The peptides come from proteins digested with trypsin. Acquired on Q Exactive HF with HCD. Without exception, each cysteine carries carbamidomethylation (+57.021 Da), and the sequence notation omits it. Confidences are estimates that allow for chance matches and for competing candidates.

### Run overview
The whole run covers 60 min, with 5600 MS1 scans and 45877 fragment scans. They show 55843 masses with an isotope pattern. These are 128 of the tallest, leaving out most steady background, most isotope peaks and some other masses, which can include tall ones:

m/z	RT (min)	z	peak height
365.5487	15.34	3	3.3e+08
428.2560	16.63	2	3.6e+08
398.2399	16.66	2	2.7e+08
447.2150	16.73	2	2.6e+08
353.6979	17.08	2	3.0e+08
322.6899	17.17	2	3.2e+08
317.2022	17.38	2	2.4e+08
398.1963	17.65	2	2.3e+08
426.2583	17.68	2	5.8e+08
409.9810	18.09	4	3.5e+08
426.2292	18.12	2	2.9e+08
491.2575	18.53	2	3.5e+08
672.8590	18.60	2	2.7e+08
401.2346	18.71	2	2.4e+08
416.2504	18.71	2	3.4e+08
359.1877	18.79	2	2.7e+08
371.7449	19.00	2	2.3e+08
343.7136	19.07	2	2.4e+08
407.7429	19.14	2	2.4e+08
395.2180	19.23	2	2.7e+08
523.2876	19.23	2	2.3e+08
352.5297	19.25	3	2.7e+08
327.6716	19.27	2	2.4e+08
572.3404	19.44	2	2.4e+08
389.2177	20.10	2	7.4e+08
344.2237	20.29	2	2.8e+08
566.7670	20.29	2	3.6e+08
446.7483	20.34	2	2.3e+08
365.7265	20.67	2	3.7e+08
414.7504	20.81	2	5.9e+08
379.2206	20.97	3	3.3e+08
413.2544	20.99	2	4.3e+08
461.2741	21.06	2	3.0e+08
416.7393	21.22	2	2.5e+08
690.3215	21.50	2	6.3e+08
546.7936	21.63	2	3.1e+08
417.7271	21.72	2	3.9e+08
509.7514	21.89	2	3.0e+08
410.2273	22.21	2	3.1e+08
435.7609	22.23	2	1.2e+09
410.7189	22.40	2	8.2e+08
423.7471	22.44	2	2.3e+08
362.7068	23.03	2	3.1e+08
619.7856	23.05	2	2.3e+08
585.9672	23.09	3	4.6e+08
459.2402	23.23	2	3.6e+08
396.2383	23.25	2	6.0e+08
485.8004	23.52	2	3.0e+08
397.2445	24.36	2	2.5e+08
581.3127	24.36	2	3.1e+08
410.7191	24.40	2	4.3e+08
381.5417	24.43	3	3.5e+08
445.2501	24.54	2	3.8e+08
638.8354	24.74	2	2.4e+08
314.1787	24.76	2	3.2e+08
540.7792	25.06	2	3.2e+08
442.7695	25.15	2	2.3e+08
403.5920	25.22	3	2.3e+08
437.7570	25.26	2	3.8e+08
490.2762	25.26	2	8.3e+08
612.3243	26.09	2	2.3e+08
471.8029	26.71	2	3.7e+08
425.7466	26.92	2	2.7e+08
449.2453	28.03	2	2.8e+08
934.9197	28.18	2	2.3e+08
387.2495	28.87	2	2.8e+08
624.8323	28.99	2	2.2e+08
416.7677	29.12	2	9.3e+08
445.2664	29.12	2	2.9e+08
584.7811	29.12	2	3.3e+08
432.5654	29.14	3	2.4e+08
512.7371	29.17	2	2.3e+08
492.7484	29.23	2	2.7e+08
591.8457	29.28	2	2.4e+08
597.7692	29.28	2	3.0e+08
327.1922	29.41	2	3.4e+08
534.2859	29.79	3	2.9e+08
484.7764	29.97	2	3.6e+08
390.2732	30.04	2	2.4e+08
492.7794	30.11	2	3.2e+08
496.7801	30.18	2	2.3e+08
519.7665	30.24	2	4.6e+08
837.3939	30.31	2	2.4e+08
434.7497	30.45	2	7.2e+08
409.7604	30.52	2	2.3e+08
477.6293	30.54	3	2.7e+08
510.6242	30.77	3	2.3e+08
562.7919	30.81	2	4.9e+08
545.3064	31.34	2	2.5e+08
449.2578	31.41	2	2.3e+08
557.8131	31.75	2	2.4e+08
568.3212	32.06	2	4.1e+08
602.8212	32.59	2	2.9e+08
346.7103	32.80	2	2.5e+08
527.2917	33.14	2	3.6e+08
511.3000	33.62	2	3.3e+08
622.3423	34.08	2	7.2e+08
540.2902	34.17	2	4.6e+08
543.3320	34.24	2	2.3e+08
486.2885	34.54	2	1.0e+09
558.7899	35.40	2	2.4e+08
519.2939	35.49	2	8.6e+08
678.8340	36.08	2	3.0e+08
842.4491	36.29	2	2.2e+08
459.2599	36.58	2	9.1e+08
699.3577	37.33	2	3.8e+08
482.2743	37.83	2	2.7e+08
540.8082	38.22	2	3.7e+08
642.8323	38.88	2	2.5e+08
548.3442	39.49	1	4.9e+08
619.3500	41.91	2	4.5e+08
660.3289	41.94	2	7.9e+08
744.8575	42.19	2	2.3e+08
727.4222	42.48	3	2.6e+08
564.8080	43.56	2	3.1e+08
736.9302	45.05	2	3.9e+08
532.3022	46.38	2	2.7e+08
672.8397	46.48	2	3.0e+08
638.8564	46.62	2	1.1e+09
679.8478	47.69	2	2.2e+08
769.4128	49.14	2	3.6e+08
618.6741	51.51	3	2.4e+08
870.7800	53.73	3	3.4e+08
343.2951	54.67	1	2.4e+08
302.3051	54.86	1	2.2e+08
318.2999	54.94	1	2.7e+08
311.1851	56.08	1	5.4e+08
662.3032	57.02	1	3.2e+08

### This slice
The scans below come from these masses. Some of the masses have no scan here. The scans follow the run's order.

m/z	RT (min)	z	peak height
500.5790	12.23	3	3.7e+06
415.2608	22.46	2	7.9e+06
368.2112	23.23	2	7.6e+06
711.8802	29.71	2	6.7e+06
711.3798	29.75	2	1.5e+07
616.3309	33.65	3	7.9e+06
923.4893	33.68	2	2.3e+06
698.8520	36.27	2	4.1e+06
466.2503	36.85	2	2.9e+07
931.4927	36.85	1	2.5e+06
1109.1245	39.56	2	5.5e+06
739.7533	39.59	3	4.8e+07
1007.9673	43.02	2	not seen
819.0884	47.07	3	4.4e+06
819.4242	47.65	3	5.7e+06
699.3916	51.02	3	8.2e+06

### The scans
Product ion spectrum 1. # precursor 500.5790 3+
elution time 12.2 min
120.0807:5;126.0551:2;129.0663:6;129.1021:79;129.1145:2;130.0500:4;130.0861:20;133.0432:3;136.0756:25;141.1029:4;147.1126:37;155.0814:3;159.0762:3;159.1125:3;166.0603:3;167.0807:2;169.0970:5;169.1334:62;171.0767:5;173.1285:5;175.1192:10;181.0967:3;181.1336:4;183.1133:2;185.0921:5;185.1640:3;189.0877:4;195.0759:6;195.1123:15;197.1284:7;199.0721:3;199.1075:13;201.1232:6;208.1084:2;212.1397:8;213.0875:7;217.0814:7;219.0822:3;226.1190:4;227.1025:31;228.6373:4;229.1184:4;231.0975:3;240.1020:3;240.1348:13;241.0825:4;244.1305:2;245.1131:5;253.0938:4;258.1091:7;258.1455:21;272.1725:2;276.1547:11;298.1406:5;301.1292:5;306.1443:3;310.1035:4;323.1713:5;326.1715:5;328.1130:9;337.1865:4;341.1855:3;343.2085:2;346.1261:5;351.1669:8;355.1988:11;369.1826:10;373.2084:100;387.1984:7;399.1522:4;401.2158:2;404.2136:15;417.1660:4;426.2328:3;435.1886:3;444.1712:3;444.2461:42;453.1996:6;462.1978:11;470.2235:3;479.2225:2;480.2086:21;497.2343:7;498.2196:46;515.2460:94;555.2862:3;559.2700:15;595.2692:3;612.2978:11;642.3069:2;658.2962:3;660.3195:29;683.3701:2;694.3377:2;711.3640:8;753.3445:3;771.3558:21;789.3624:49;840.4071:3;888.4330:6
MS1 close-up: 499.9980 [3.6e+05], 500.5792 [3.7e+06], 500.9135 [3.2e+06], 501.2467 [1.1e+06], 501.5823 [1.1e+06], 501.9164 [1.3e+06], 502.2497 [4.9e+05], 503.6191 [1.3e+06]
Interpretation: KEEQPVETDAPEK
How sure: very strong, 99%
Fragment annotation: y1-H2O at 129.10, y1-NH3 at 130.09, int AP-CO at 141.10, y1 at 147.11, int AP at 169.10, int PV-CO at 169.13, b3-H2O++ at 185.09, int TD-CO at 189.09, int PV at 197.13, int TD-H2O at 199.07, int PE-CO at 199.11, int VE-CO at 201.12, int ET-H2O at 213.09, int TD at 217.08, int QP at 226.12, int PE at 227.10, int VE at 229.12, int ET at 231.10, b2-H2O at 240.13, int EQ at 258.11, b2 at 258.15, y2 at 276.15, b5-NH3++ at 298.14, int PVE at 326.17, int ETD-H2O at 328.11, int ETD at 346.13, y3-H2O at 355.20, b3-H2O at 369.18, y3 at 373.21, y4-H2O at 426.23, y4 at 444.25, b4-H2O at 497.23, b4-NH3 at 498.22, b4 at 515.25, y5 at 559.27, b5-NH3 at 595.27, b5 at 612.30, y6-H2O at 642.31, y6 at 660.32, a6 at 683.37, b6-NH3 at 694.34, b6 at 711.36, y7-H2O at 771.36, y7 at 789.36, b7 at 840.41, y8 at 888.43

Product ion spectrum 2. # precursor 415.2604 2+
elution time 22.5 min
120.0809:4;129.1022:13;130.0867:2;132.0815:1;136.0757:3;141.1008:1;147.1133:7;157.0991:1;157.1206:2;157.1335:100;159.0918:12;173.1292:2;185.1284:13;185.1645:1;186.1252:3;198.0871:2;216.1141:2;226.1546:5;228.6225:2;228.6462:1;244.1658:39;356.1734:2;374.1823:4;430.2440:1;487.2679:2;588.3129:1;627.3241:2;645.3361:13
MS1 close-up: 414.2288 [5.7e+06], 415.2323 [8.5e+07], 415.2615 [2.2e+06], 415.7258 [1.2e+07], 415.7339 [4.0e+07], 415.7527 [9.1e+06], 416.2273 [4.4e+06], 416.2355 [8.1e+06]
Interpretation: none found

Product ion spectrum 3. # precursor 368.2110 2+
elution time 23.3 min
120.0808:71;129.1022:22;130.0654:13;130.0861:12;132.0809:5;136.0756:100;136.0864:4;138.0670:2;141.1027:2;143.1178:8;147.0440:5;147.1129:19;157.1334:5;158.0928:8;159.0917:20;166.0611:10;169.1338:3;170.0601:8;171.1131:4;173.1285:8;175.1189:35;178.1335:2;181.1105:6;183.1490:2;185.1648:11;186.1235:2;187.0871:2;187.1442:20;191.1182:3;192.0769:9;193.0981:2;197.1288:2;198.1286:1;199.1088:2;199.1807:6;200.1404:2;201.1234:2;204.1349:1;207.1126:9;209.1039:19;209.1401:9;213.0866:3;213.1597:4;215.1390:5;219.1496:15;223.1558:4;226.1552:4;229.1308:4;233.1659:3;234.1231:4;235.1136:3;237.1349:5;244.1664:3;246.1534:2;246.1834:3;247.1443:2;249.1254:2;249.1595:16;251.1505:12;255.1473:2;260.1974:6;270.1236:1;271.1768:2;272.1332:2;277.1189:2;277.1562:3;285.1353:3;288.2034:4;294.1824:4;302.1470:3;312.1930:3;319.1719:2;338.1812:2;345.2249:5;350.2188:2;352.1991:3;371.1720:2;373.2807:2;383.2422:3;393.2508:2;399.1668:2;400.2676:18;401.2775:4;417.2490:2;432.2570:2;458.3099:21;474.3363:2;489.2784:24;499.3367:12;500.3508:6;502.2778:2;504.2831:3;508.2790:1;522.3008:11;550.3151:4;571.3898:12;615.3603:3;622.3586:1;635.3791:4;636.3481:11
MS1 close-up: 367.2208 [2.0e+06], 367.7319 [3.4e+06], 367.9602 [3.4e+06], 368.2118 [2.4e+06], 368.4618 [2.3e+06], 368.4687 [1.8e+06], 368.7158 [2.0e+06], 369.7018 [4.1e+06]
Interpretation: VFGLSGR
How sure: very strong, 99%
Fragment annotation: imm. F at 120.08, y1-NH3 at 158.09, y1 at 175.12, a2 at 219.15, b2-H2O at 229.13, b2 at 247.14, y3-NH3 at 302.15, y3 at 319.17, b4 at 417.25, y4 at 432.26, y5 at 489.28, b5 at 504.28, y6 at 636.35

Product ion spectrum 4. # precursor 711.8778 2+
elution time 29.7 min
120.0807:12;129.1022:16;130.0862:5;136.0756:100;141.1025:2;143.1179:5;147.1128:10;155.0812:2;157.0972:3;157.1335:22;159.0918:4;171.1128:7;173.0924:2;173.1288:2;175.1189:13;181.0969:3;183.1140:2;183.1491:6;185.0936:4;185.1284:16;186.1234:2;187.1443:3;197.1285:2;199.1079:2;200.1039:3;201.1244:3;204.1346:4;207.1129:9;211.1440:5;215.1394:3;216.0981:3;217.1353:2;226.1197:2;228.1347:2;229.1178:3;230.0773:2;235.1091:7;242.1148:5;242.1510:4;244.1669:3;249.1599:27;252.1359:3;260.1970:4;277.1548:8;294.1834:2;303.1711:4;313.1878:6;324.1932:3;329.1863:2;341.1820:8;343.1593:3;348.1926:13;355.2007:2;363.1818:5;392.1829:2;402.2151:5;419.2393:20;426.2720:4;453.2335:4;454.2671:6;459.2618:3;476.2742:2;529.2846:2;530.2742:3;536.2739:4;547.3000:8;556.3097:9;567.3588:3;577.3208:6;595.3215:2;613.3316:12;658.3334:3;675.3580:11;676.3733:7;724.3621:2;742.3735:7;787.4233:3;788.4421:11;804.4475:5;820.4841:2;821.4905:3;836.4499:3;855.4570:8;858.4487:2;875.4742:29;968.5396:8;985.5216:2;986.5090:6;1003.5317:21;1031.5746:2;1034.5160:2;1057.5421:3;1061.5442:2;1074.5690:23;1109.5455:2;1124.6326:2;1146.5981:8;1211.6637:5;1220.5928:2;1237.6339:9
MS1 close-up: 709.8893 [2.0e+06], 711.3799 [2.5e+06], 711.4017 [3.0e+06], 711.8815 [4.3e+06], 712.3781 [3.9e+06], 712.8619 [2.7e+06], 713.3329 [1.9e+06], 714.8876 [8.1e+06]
Interpretation: ALYAQSLQQPFR as its M+1 isotope
How sure: strong, 90%
Fragment annotation: imm. F at 120.08, imm. Y at 136.08, a2 at 157.13, int SL-CO at 173.13, y1 at 175.12, int SL-H2O at 183.11, b2 at 185.13, int AQ at 200.10, int SL at 201.12, int YA-CO at 207.11, int QS at 216.10, int QP at 226.12, int YA at 235.11, int LQ at 242.15, int LY-CO at 249.16, int LY at 277.15, b3 at 348.19, y3-NH3 at 402.22, y3 at 419.24, y4-H2O at 529.28, y4-NH3 at 530.27, y4 at 547.30, y5-NH3 at 658.33, y5 at 675.36, y6 at 788.44, y9-NH3 at 1057.54, y9 at 1074.57, y10 at 1237.63

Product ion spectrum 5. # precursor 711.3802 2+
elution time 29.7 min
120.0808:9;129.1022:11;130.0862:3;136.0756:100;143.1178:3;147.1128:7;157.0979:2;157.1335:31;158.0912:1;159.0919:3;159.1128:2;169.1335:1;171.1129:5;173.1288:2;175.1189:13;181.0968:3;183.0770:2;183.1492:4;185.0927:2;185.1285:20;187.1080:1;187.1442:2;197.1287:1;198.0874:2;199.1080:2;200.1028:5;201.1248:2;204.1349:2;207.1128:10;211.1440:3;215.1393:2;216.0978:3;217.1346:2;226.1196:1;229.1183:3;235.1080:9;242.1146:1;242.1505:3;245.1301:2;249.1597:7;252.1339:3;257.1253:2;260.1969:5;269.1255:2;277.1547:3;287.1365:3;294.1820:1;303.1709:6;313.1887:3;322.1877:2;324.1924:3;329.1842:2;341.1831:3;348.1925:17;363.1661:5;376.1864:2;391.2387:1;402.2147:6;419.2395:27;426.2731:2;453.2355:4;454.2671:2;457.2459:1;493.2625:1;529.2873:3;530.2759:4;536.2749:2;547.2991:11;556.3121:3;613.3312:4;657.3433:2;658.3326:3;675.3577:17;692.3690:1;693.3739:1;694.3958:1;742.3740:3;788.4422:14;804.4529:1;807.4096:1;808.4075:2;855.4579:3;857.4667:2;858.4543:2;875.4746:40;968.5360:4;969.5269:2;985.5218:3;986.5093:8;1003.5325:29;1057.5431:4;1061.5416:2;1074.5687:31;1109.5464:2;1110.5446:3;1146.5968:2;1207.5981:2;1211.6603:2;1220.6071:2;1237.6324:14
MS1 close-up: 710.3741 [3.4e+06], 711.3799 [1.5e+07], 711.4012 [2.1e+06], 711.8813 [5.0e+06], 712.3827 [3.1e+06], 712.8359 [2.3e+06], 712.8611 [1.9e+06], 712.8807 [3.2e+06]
Interpretation: ALYAQSLQQPFR
How sure: very strong, 99%
Fragment annotation: imm. F at 120.08, imm. Y at 136.08, a2 at 157.13, y1-NH3 at 158.09, int SL-CO at 173.13, y1 at 175.12, b2 at 185.13, int QS-H2O at 198.09, int AQ at 200.10, int SL at 201.12, int YA-CO at 207.11, int QS at 216.10, int PF-CO at 217.13, int QP at 226.12, int YA at 235.11, int LQ at 242.15, int PF at 245.13, int LY-CO at 249.16, int QQ at 257.13, int AQS-H2O at 269.13, int LY at 277.15, int AQS at 287.14, y2 at 322.19, int QSL at 329.18, b3 at 348.19, int YAQ at 363.17, y3-NH3 at 402.21, y3 at 419.24, y8-H2O++ at 493.26, y4-H2O at 529.29, y4-NH3 at 530.28, y4 at 547.30, y5-NH3 at 658.33, y5 at 675.36, y6 at 788.44, y7-NH3 at 858.45, y9-NH3 at 1057.54, y9 at 1074.57, y10-NH3 at 1220.61, y10 at 1237.63

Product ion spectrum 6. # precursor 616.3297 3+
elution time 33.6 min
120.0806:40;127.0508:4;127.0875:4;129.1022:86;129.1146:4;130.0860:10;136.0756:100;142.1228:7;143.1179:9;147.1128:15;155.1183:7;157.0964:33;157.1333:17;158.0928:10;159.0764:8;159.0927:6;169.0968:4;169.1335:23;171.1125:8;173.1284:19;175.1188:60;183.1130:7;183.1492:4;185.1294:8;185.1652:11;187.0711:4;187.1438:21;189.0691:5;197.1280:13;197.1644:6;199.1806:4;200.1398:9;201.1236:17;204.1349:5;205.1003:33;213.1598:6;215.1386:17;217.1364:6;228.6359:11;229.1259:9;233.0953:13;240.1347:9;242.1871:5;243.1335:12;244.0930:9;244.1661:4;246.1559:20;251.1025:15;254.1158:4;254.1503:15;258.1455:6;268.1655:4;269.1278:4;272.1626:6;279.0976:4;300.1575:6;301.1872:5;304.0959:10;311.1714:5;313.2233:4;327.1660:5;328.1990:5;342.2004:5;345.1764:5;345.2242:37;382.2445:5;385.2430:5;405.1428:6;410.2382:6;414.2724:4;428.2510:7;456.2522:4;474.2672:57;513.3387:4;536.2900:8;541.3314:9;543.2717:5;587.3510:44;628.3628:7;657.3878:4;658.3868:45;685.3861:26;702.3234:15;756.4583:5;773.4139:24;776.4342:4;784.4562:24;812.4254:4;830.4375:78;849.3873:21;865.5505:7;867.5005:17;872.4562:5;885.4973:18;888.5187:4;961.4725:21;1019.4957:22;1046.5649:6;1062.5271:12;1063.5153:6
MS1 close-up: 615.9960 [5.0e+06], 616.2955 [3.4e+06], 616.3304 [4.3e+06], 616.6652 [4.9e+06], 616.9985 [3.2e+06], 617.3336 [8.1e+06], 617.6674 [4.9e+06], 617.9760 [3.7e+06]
Interpretation: KLADISGVTMGDALEVAR as its M+1 isotope
How sure: very strong, 99%
Fragment annotation: imm. R at 129.11, y1-NH3 at 158.09, y1 at 175.12, y2-NH3 at 229.13, int ISG-H2O at 240.13, b2 at 242.19, int GDA at 244.09, y2 at 246.16, int ISG at 258.15, int LAD at 300.16, int MGD at 304.10, b3 at 313.22, y3-NH3 at 328.20, int LEV at 342.20, int SGVT at 345.18, y3 at 345.22, int TMGD at 405.14, b4-H2O at 410.24, b4 at 428.25, y4-H2O at 456.25, y4 at 474.27, a5 at 513.34, b5 at 541.33, y5 at 587.35, b6 at 628.36, a7 at 657.39, y6 at 658.39, b7 at 685.39, a8 at 756.46, y7 at 773.41, b8 at 784.46, y8-H2O at 812.43, y8 at 830.44, b9-H2O at 867.50, b9 at 885.50, y9 at 961.47, y10 at 1062.53

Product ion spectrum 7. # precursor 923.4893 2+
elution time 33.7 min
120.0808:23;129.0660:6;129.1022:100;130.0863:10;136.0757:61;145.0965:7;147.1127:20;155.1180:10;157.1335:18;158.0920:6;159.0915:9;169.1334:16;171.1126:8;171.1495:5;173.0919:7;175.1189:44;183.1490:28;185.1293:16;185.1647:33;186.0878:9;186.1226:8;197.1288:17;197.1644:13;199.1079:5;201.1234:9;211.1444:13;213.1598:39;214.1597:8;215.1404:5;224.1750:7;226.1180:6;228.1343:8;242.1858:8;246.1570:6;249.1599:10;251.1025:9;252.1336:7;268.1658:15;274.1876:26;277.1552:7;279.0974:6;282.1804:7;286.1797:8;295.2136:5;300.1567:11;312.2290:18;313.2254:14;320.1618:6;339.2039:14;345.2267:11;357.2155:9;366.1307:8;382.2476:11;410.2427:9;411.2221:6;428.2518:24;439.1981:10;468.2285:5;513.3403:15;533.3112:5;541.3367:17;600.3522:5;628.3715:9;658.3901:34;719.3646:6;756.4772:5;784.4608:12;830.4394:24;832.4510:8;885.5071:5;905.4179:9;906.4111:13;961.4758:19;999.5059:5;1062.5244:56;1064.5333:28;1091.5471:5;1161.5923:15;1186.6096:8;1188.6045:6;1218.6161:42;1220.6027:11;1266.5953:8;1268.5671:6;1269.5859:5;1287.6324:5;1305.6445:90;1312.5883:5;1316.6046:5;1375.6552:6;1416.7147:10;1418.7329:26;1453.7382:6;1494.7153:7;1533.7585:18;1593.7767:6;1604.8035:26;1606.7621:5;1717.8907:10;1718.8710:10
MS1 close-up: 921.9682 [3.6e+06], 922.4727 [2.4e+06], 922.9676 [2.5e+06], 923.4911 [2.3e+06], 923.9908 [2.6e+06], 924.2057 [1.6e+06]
Interpretation: KLADISGVTMGDALEVAR
How sure: very strong, 99%
Fragment annotation: y1-NH3 at 158.09, y1 at 175.12, b2-H2O at 224.18, b2 at 242.19, y2 at 246.16, b3-H2O at 295.21, int LAD at 300.16, b3 at 313.23, y3 at 345.23, int ISGV at 357.22, b4-H2O at 410.24, b4-NH3 at 411.22, b4 at 428.25, a5 at 513.34, b5 at 541.34, b6 at 628.37, y6 at 658.39, b8 at 784.46, y8 at 830.44, b9 at 885.51, y9 at 961.48, b10-NH3 at 999.51, y10 at 1062.52, y11 at 1161.59, b12 at 1188.60, y12 at 1218.62, y13-H2O at 1287.63, y13 at 1305.64, y14 at 1418.73, y15 at 1533.76, y16 at 1604.80, y17 at 1717.89

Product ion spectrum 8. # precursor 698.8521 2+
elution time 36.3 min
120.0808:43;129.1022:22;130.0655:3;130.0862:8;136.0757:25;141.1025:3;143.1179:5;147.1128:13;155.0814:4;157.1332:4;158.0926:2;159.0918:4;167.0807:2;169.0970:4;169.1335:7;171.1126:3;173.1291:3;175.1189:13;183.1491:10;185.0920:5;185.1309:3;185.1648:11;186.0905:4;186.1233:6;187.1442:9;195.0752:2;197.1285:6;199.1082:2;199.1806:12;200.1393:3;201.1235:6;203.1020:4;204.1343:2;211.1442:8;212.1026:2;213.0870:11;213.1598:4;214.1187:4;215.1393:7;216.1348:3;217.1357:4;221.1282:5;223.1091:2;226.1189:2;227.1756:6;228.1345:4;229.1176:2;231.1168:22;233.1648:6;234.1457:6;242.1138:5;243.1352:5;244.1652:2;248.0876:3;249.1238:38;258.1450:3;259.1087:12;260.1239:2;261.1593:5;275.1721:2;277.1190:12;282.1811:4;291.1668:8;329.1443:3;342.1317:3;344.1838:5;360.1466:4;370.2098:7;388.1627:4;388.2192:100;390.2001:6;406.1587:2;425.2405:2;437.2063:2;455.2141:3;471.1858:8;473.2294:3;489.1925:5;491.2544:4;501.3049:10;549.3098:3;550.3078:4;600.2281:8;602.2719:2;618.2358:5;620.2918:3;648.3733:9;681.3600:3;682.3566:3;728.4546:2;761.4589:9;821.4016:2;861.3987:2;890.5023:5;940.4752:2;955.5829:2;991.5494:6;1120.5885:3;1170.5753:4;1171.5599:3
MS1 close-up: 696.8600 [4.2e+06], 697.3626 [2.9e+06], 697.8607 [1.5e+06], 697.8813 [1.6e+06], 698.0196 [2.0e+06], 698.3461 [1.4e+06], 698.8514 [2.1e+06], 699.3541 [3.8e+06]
Interpretation: EFETELFIPGSK
How sure: very strong, 99%
Fragment annotation: imm. F at 120.08, y1-H2O at 129.10, y1-NH3 at 130.09, y1 at 147.11, int PG at 155.08, int IP-CO at 183.15, int IP at 211.14, int EL-CO at 215.14, y2-H2O at 216.13, int LF-CO at 233.16, y2 at 234.15, int PGS at 242.11, int EL at 243.14, a2 at 249.12, b2-H2O at 259.11, int LF at 261.16, b2 at 277.12, y3 at 291.17, int TEL at 344.18, y4-H2O at 370.21, y4 at 388.22, int ELF at 390.20, b3 at 406.16, int TELF at 491.25, y5 at 501.30, y6 at 648.37, y7 at 761.46, y8 at 890.50, y9 at 991.55, y10 at 1120.59

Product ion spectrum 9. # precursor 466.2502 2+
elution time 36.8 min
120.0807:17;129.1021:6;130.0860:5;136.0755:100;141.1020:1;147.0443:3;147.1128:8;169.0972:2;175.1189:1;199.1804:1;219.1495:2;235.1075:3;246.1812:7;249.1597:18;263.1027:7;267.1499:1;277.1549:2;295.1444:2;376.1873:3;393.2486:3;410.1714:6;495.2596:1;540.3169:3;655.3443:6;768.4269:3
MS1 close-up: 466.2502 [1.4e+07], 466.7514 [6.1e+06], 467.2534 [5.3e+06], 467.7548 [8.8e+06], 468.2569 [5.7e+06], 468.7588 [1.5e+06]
Interpretation: YLDFFVK
How sure: very strong, 99%
Fragment annotation: imm. F at 120.08, y1-H2O at 129.10, y1-NH3 at 130.09, imm. Y at 136.08, y1 at 147.11, int DF-CO at 235.11, y2 at 246.18, a2 at 249.16, int DF at 263.10, int FF-CO at 267.15, b2 at 277.15, int FF at 295.14, int LDF at 376.19, y3 at 393.25, int DFF at 410.17, y4 at 540.32, y5 at 655.34, y6 at 768.43

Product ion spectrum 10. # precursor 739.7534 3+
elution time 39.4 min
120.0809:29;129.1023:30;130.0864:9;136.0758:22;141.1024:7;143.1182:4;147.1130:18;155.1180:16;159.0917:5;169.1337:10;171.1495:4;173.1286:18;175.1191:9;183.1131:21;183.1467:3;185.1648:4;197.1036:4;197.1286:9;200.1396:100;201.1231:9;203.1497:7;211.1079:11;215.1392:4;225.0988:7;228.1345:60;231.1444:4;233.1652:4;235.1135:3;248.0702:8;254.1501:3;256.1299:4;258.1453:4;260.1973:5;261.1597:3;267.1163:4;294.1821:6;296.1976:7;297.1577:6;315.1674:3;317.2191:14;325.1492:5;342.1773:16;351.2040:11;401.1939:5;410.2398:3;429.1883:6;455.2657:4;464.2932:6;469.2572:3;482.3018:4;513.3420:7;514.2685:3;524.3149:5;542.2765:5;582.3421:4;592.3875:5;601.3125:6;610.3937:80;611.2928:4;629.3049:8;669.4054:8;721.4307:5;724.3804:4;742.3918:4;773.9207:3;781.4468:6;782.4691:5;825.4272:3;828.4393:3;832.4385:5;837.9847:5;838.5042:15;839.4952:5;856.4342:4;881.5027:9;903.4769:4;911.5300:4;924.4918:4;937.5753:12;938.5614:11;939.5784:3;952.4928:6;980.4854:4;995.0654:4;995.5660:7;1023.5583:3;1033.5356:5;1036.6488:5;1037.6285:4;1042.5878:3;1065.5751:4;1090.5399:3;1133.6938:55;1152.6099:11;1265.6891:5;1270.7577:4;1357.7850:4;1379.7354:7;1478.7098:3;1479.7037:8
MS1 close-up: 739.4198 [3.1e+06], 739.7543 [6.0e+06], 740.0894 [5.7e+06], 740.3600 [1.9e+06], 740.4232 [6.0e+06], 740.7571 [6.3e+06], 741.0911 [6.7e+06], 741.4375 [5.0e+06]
Interpretation: NLNLSLGFSHPVVVEPPVGIK as its M+1 isotope
How sure: very strong, 99%
Fragment annotation: imm. F at 120.08, y1-H2O at 129.10, y1-NH3 at 130.09, y1 at 147.11, int PV-CO at 169.13, int LS-CO at 173.13, int LS-H2O at 183.11, int SH-CO at 197.10, int PV at 197.13, a2 at 200.14, int LS at 201.12, b2-NH3 at 211.11, int SH at 225.10, b2 at 228.13, int PVG at 254.15, int SLG at 258.15, y2 at 260.20, int PPV at 294.18, int PVV at 296.20, int NLS-H2O at 297.16, int NLS at 315.17, y3 at 317.22, b3-NH3 at 325.15, b3 at 342.18, int PPVG at 351.20, int GFSH at 429.19, b4 at 455.27, y5 at 513.34, y6 at 610.39, y7-H2O at 721.43, y15++ at 781.45, y16++ at 837.98, y8 at 838.50, y17++ at 881.50, y9 at 937.58, y19++ at 995.07, y19++ iso1 at 995.57, y10 at 1036.65, y11 at 1133.69, y12 at 1270.76, y13 at 1357.79

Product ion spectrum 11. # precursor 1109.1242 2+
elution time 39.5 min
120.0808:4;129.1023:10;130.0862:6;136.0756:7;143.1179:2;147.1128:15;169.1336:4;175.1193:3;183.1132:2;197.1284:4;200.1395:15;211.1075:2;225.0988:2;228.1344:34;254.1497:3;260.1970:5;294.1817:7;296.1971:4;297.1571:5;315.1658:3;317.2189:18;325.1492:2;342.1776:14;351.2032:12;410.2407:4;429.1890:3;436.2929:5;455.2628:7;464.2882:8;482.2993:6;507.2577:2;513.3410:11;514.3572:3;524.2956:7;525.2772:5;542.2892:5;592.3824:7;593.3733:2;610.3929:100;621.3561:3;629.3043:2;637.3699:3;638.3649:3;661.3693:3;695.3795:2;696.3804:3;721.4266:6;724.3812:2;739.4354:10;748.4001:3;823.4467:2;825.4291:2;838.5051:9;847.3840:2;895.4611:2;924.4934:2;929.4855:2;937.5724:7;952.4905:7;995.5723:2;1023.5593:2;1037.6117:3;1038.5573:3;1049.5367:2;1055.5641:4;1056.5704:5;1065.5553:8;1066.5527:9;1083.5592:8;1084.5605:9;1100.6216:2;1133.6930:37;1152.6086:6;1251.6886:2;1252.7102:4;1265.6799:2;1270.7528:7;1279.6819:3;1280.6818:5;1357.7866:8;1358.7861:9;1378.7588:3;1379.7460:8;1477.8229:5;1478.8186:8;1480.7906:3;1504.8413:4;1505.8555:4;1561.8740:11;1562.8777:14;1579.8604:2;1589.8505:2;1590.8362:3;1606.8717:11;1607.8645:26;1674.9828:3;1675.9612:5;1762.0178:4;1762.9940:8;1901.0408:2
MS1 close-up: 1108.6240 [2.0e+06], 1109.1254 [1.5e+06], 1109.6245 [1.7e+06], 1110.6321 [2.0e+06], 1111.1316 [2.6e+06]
Interpretation: NLNLSLGFSHPVVVEPPVGIK as its M+1 isotope
How sure: very strong, 99%
Fragment annotation: imm. F at 120.08, y1-H2O at 129.10, y1-NH3 at 130.09, y1 at 147.11, int PV-CO at 169.13, int PV at 197.13, a2 at 200.14, b2-NH3 at 211.11, int SH at 225.10, b2 at 228.13, int PVG at 254.15, y2 at 260.20, int PPV at 294.18, int PVV at 296.20, int NLS-H2O at 297.16, int NLS at 315.17, y3 at 317.22, b3-NH3 at 325.15, b3 at 342.18, int PPVG at 351.20, int GFSH at 429.19, b4 at 455.26, int PPVGI at 464.29, y5 at 513.34, b5 at 542.29, y6 at 610.39, b6-H2O at 637.37, b7-NH3 at 695.38, b7-NH3 iso1 at 696.38, y7-H2O at 721.43, y7 at 739.44, y8 at 838.51, y9 at 937.57, a10 at 1055.56, a10 iso1 at 1056.57, b10-H2O at 1065.56, b10-H2O iso1 at 1066.55, b10 at 1083.56, b10 iso1 at 1084.56, y11 at 1133.69, a12 at 1251.69, y12 at 1270.75, b12 at 1279.68, b12 iso1 at 1280.68, y13 at 1357.79, y13 iso1 at 1358.79, b13 at 1378.76, b14 at 1477.82, b14 iso1 at 1478.82, y14 at 1504.84, y14 iso1 at 1505.86, y15 at 1561.87, y15 iso1 at 1562.88, b15 at 1606.87, b15 iso1 at 1607.86

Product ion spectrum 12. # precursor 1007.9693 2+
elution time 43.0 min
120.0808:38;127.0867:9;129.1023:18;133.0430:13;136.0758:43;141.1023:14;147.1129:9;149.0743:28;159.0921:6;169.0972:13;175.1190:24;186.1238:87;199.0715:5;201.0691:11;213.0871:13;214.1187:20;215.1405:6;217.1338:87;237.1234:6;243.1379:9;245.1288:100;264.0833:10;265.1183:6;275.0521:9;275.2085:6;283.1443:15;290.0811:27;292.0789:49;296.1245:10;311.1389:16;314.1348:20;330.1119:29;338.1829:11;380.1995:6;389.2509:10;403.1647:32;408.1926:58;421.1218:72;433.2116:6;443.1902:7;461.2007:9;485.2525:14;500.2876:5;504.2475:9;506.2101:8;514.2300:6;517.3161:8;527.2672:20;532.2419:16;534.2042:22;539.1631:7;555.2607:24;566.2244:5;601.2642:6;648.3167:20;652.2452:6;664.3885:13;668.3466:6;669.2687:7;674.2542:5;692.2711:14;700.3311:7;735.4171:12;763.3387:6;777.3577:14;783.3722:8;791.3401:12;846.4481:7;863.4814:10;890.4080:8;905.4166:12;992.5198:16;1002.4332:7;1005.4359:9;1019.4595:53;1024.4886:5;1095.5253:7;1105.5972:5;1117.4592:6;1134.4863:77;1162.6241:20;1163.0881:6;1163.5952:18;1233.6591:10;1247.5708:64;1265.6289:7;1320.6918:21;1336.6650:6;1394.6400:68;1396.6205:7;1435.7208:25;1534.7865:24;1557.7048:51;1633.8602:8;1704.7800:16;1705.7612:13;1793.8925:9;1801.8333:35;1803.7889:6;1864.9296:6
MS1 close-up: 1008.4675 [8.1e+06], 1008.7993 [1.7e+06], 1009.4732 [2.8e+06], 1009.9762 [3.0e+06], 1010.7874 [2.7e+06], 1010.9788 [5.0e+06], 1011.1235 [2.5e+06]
Interpretation: NVPFYFIDNQEYFYR
How sure: very strong, 99%
Fragment annotation: imm. F at 120.08, imm. Y at 136.08, y1 at 175.12, a2 at 186.12, b2 at 214.12, y2 at 338.18, int PFY at 408.19, y3 at 485.25, int PFYF at 555.26, y4 at 648.32, int PFYFI at 668.35, y5 at 777.36, int PFYFID at 783.37, y6 at 905.42, y7-NH3 at 1002.43, y7 at 1019.46, y8-NH3 at 1117.46, y8 at 1134.49, y9 at 1247.57, y10 at 1394.64, y11 at 1557.70, y12 at 1704.78, y13 at 1801.83
Looks chimeric with: MCELYPDTFACVVDSAGIEQAFQNKK, charge 3, m/z 1007.80; its peaks: y1 at 147.11, y2 at 275.21, b2 at 292.08, y3 at 389.25, b3 at 421.12, b4 at 534.20, y6 at 735.42, y8 at 992.52, y9 at 1105.60, y10 at 1162.62, y11 at 1233.66, y12 at 1320.69, y13 at 1435.72, y14 at 1534.79, y15 at 1633.86, y16 at 1793.89, y17 at 1864.93

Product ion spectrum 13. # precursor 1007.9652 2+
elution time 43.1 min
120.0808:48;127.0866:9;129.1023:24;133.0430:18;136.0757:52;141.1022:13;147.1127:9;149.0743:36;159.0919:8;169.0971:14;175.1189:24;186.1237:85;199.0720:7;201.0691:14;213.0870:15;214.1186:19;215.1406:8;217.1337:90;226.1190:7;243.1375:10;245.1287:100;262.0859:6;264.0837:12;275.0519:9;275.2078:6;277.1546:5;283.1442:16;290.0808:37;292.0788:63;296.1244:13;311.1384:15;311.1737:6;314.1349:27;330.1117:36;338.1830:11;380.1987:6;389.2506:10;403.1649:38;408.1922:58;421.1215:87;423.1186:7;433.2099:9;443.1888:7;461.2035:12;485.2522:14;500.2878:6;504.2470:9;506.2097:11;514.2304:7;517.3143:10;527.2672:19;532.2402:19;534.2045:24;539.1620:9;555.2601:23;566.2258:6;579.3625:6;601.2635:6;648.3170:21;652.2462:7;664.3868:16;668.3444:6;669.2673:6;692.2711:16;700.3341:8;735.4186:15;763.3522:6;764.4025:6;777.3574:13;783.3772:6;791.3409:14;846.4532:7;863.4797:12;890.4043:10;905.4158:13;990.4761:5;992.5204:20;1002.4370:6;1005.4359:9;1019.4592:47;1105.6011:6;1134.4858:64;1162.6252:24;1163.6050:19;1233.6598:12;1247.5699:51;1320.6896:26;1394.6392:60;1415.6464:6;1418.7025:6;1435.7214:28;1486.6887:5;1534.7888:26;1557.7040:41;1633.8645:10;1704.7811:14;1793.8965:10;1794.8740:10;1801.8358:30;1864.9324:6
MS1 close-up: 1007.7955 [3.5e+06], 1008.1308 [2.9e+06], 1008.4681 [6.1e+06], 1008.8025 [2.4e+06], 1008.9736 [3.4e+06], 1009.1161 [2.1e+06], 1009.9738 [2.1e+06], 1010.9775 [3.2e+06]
Same precursor as scan 12 and at about the same time. The peaks in common include scan 12's y6, y7, y8, y9, y10, y11, y12 and y13.
Interpretation: NVPFYFIDNQEYFYR
How sure: strong, 90%
Fragment annotation: imm. F at 120.08, imm. Y at 136.08, y1 at 175.12, a2 at 186.12, b2 at 214.12, b3 at 311.17, y2 at 338.18, int PFY at 408.19, y3 at 485.25, int PFYF at 555.26, y4 at 648.32, int PFYFI at 668.34, y5 at 777.36, int PFYFID at 783.38, y6 at 905.42, y7-NH3 at 1002.44, y7 at 1019.46, y8 at 1134.49, y9 at 1247.57, y10 at 1394.64, y11 at 1557.70, y12 at 1704.78, y13 at 1801.84
Looks chimeric with: MCELYPDTFACVVDSAGIEQAFQNKK, charge 3, m/z 1007.80; its peaks: y1 at 147.11, y2 at 275.21, b2 at 292.08, y3 at 389.25, b3 at 421.12, b4 at 534.20, y6 at 735.42, y7 at 863.48, y8 at 992.52, y9 at 1105.60, y10 at 1162.63, y11 at 1233.66, y12 at 1320.69, y13 at 1435.72, y14 at 1534.79, y15 at 1633.86, y16 at 1793.90, y17 at 1864.93

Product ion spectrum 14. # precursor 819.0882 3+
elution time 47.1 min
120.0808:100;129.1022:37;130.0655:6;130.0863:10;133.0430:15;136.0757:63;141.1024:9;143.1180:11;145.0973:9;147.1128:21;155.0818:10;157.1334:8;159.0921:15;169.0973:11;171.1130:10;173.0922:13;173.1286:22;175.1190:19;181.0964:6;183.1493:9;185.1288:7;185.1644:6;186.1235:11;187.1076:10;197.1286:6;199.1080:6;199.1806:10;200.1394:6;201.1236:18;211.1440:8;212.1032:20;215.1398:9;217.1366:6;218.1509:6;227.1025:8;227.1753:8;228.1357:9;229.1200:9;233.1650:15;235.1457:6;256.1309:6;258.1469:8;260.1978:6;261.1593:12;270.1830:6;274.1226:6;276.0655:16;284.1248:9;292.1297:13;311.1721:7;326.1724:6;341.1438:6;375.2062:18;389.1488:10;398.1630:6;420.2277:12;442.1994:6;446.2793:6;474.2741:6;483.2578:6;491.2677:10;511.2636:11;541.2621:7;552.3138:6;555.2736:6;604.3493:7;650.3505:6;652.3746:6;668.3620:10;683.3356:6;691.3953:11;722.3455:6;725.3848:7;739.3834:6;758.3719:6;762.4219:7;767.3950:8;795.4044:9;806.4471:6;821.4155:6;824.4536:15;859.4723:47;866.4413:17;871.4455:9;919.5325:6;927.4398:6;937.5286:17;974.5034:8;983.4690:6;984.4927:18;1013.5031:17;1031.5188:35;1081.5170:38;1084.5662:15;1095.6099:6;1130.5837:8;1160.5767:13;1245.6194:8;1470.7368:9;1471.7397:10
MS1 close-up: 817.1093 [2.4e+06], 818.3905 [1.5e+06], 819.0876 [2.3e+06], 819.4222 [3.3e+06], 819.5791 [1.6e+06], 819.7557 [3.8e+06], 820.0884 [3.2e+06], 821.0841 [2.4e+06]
Interpretation: TALGPEVGVLLCDVGDPASLAAMAK
How sure: very strong, 99%
Fragment annotation: y1-H2O at 129.10, y1-NH3 at 130.09, imm. C(cam) at 133.04, a2 at 145.10, y1 at 147.11, b2-H2O at 155.08, b2 at 173.09, y2-H2O at 200.14, y2-NH3 at 201.12, y2 at 218.15, int PAS at 256.13, int GVL at 270.18, int AAM at 274.12, int GPE at 284.12, int PEV at 326.17, int GDPA at 341.14, int LCD at 389.15, y4 at 420.23, y5 at 491.27, y6 at 604.35, b7-H2O at 650.35, b7 at 668.36, b8 at 725.38, y8 at 762.42, b9-H2O at 806.45, b9 at 824.45, y9 at 859.47, b10-H2O at 919.53, b10 at 937.53, y10 at 974.50, y11-H2O at 1013.50, y11 at 1031.52, y12 at 1130.58, y13 at 1245.62

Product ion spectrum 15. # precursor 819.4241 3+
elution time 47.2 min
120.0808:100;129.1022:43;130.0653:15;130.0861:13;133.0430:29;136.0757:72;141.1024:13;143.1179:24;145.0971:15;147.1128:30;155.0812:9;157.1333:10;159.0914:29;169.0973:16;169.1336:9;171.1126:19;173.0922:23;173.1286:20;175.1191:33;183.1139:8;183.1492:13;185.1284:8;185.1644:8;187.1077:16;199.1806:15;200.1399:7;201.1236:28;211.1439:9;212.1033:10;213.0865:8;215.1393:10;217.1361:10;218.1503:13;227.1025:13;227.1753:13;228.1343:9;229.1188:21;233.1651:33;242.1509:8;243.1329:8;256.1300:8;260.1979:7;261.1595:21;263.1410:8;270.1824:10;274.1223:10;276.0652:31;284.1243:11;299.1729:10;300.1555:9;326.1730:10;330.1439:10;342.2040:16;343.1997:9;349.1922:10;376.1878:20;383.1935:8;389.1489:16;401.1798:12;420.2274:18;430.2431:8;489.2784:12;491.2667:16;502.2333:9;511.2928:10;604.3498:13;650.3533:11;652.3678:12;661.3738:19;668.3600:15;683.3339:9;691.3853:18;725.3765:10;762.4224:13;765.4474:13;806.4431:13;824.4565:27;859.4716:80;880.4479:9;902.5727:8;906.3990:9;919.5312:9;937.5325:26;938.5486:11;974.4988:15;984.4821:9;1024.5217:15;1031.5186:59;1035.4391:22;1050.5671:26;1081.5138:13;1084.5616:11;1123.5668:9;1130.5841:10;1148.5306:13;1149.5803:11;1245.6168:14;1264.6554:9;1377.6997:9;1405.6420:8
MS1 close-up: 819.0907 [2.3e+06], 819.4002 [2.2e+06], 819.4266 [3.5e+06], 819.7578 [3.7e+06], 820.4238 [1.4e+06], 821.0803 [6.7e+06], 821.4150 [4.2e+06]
Interpretation: TALGPEVGVLLCDVGDPASLAAMAK as its M+1 isotope
How sure: very strong, 99%
Fragment annotation: y1-H2O at 129.10, y1-NH3 at 130.09, imm. C(cam) at 133.04, a2 at 145.10, y1 at 147.11, b2-H2O at 155.08, b2 at 173.09, y2-H2O at 200.14, y2-NH3 at 201.12, y2 at 218.15, int ALG at 242.15, int PAS at 256.13, int GVL at 270.18, int AAM at 274.12, int GPE at 284.12, int PEV at 326.17, b4 at 343.20, y3 at 349.19, int GPEV at 383.19, int LCD at 389.15, y4 at 420.23, y9++ at 430.24, y5 at 491.27, int LLCD at 502.23, y6 at 604.35, b7-H2O at 650.35, b7 at 668.36, y7 at 691.39, b8 at 725.38, y8 at 762.42, b9-H2O at 806.44, b9 at 824.46, y9 at 859.47, b10-H2O at 919.53, b10 at 937.53, y10 at 974.50, y11 at 1031.52, y12 at 1130.58, y13 at 1245.62, y14 at 1405.64

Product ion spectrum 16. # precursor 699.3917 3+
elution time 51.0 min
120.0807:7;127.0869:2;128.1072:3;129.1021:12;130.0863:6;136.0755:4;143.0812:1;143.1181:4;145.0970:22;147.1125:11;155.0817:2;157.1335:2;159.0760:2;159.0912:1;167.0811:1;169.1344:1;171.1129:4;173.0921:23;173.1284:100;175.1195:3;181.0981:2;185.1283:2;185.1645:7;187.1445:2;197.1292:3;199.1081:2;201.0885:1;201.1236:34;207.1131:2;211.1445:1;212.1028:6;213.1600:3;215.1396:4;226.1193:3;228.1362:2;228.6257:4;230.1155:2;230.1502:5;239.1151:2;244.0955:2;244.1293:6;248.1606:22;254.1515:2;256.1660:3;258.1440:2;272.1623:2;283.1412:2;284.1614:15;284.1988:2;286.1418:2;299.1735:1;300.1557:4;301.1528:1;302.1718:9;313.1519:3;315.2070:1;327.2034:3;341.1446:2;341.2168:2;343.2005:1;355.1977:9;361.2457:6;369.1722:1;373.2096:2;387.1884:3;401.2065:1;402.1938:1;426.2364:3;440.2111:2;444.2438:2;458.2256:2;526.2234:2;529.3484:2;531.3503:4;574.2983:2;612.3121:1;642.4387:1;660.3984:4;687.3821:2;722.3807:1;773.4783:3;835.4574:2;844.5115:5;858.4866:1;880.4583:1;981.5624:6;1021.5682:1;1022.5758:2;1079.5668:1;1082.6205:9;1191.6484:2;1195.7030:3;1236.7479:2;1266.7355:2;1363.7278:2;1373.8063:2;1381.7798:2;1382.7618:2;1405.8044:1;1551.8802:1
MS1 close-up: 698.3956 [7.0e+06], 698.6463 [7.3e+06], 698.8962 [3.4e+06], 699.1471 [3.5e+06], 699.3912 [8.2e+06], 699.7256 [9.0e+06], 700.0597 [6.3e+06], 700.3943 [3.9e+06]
Interpretation: SLTAATGLDALTHAIEGLITK
How sure: very strong, 99%
Fragment annotation: y1-H2O at 129.10, y1-NH3 at 130.09, int AA at 143.08, int GL-CO at 143.12, int TA-CO at 145.10, y1 at 147.11, int TA-H2O at 155.08, int AL-CO at 157.13, int TG at 159.08, int GL at 171.11, int TA at 173.09, a2 at 173.13, int AL at 185.13, int LT-CO at 187.14, int LT-H2O at 197.13, b2 at 201.12, int ATG-H2O at 212.10, int LT at 215.14, int TAA-H2O at 226.12, int ATG at 230.12, y2-H2O at 230.15, int TH at 239.12, int TAA at 244.13, y2 at 248.16, int TGL-H2O at 254.15, int TGL at 272.16, b3-H2O at 284.16, int GLI at 284.20, int GLD at 286.14, int LDA at 300.16, int AATG at 301.15, b3 at 302.17, int ATGL at 343.20, b4-H2O at 355.20, y3 at 361.25, b4 at 373.21, int TGLD at 387.19, int DALT at 401.21, b5-H2O at 426.24, b5 at 444.24, y5 at 531.35, y6 at 660.40, y7 at 773.48, y8 at 844.51, y9 at 981.56, y10 at 1082.62, y11 at 1195.70, y12 at 1266.74, y13 at 1381.78, y15 at 1551.88

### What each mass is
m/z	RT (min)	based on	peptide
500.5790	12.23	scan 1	KEEQPVETDAPEK
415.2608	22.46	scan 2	unlabelled
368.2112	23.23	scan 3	VFGLSGR
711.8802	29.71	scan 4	ALYAQSLQQPFR as its M+1 isotope
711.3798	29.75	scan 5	ALYAQSLQQPFR
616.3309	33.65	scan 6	KLADISGVTMGDALEVAR as its M+1 isotope
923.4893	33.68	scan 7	KLADISGVTMGDALEVAR
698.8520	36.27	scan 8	EFETELFIPGSK
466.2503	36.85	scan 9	YLDFFVK
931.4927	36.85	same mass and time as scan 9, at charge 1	YLDFFVK
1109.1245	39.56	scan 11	NLNLSLGFSHPVVVEPPVGIK as its M+1 isotope
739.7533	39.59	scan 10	NLNLSLGFSHPVVVEPPVGIK as its M+1 isotope
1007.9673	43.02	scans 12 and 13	NVPFYFIDNQEYFYR
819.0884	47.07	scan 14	TALGPEVGVLLCDVGDPASLAAMAK
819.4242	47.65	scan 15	TALGPEVGVLLCDVGDPASLAAMAK as its M+1 isotope
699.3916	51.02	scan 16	SLTAATGLDALTHAIEGLITK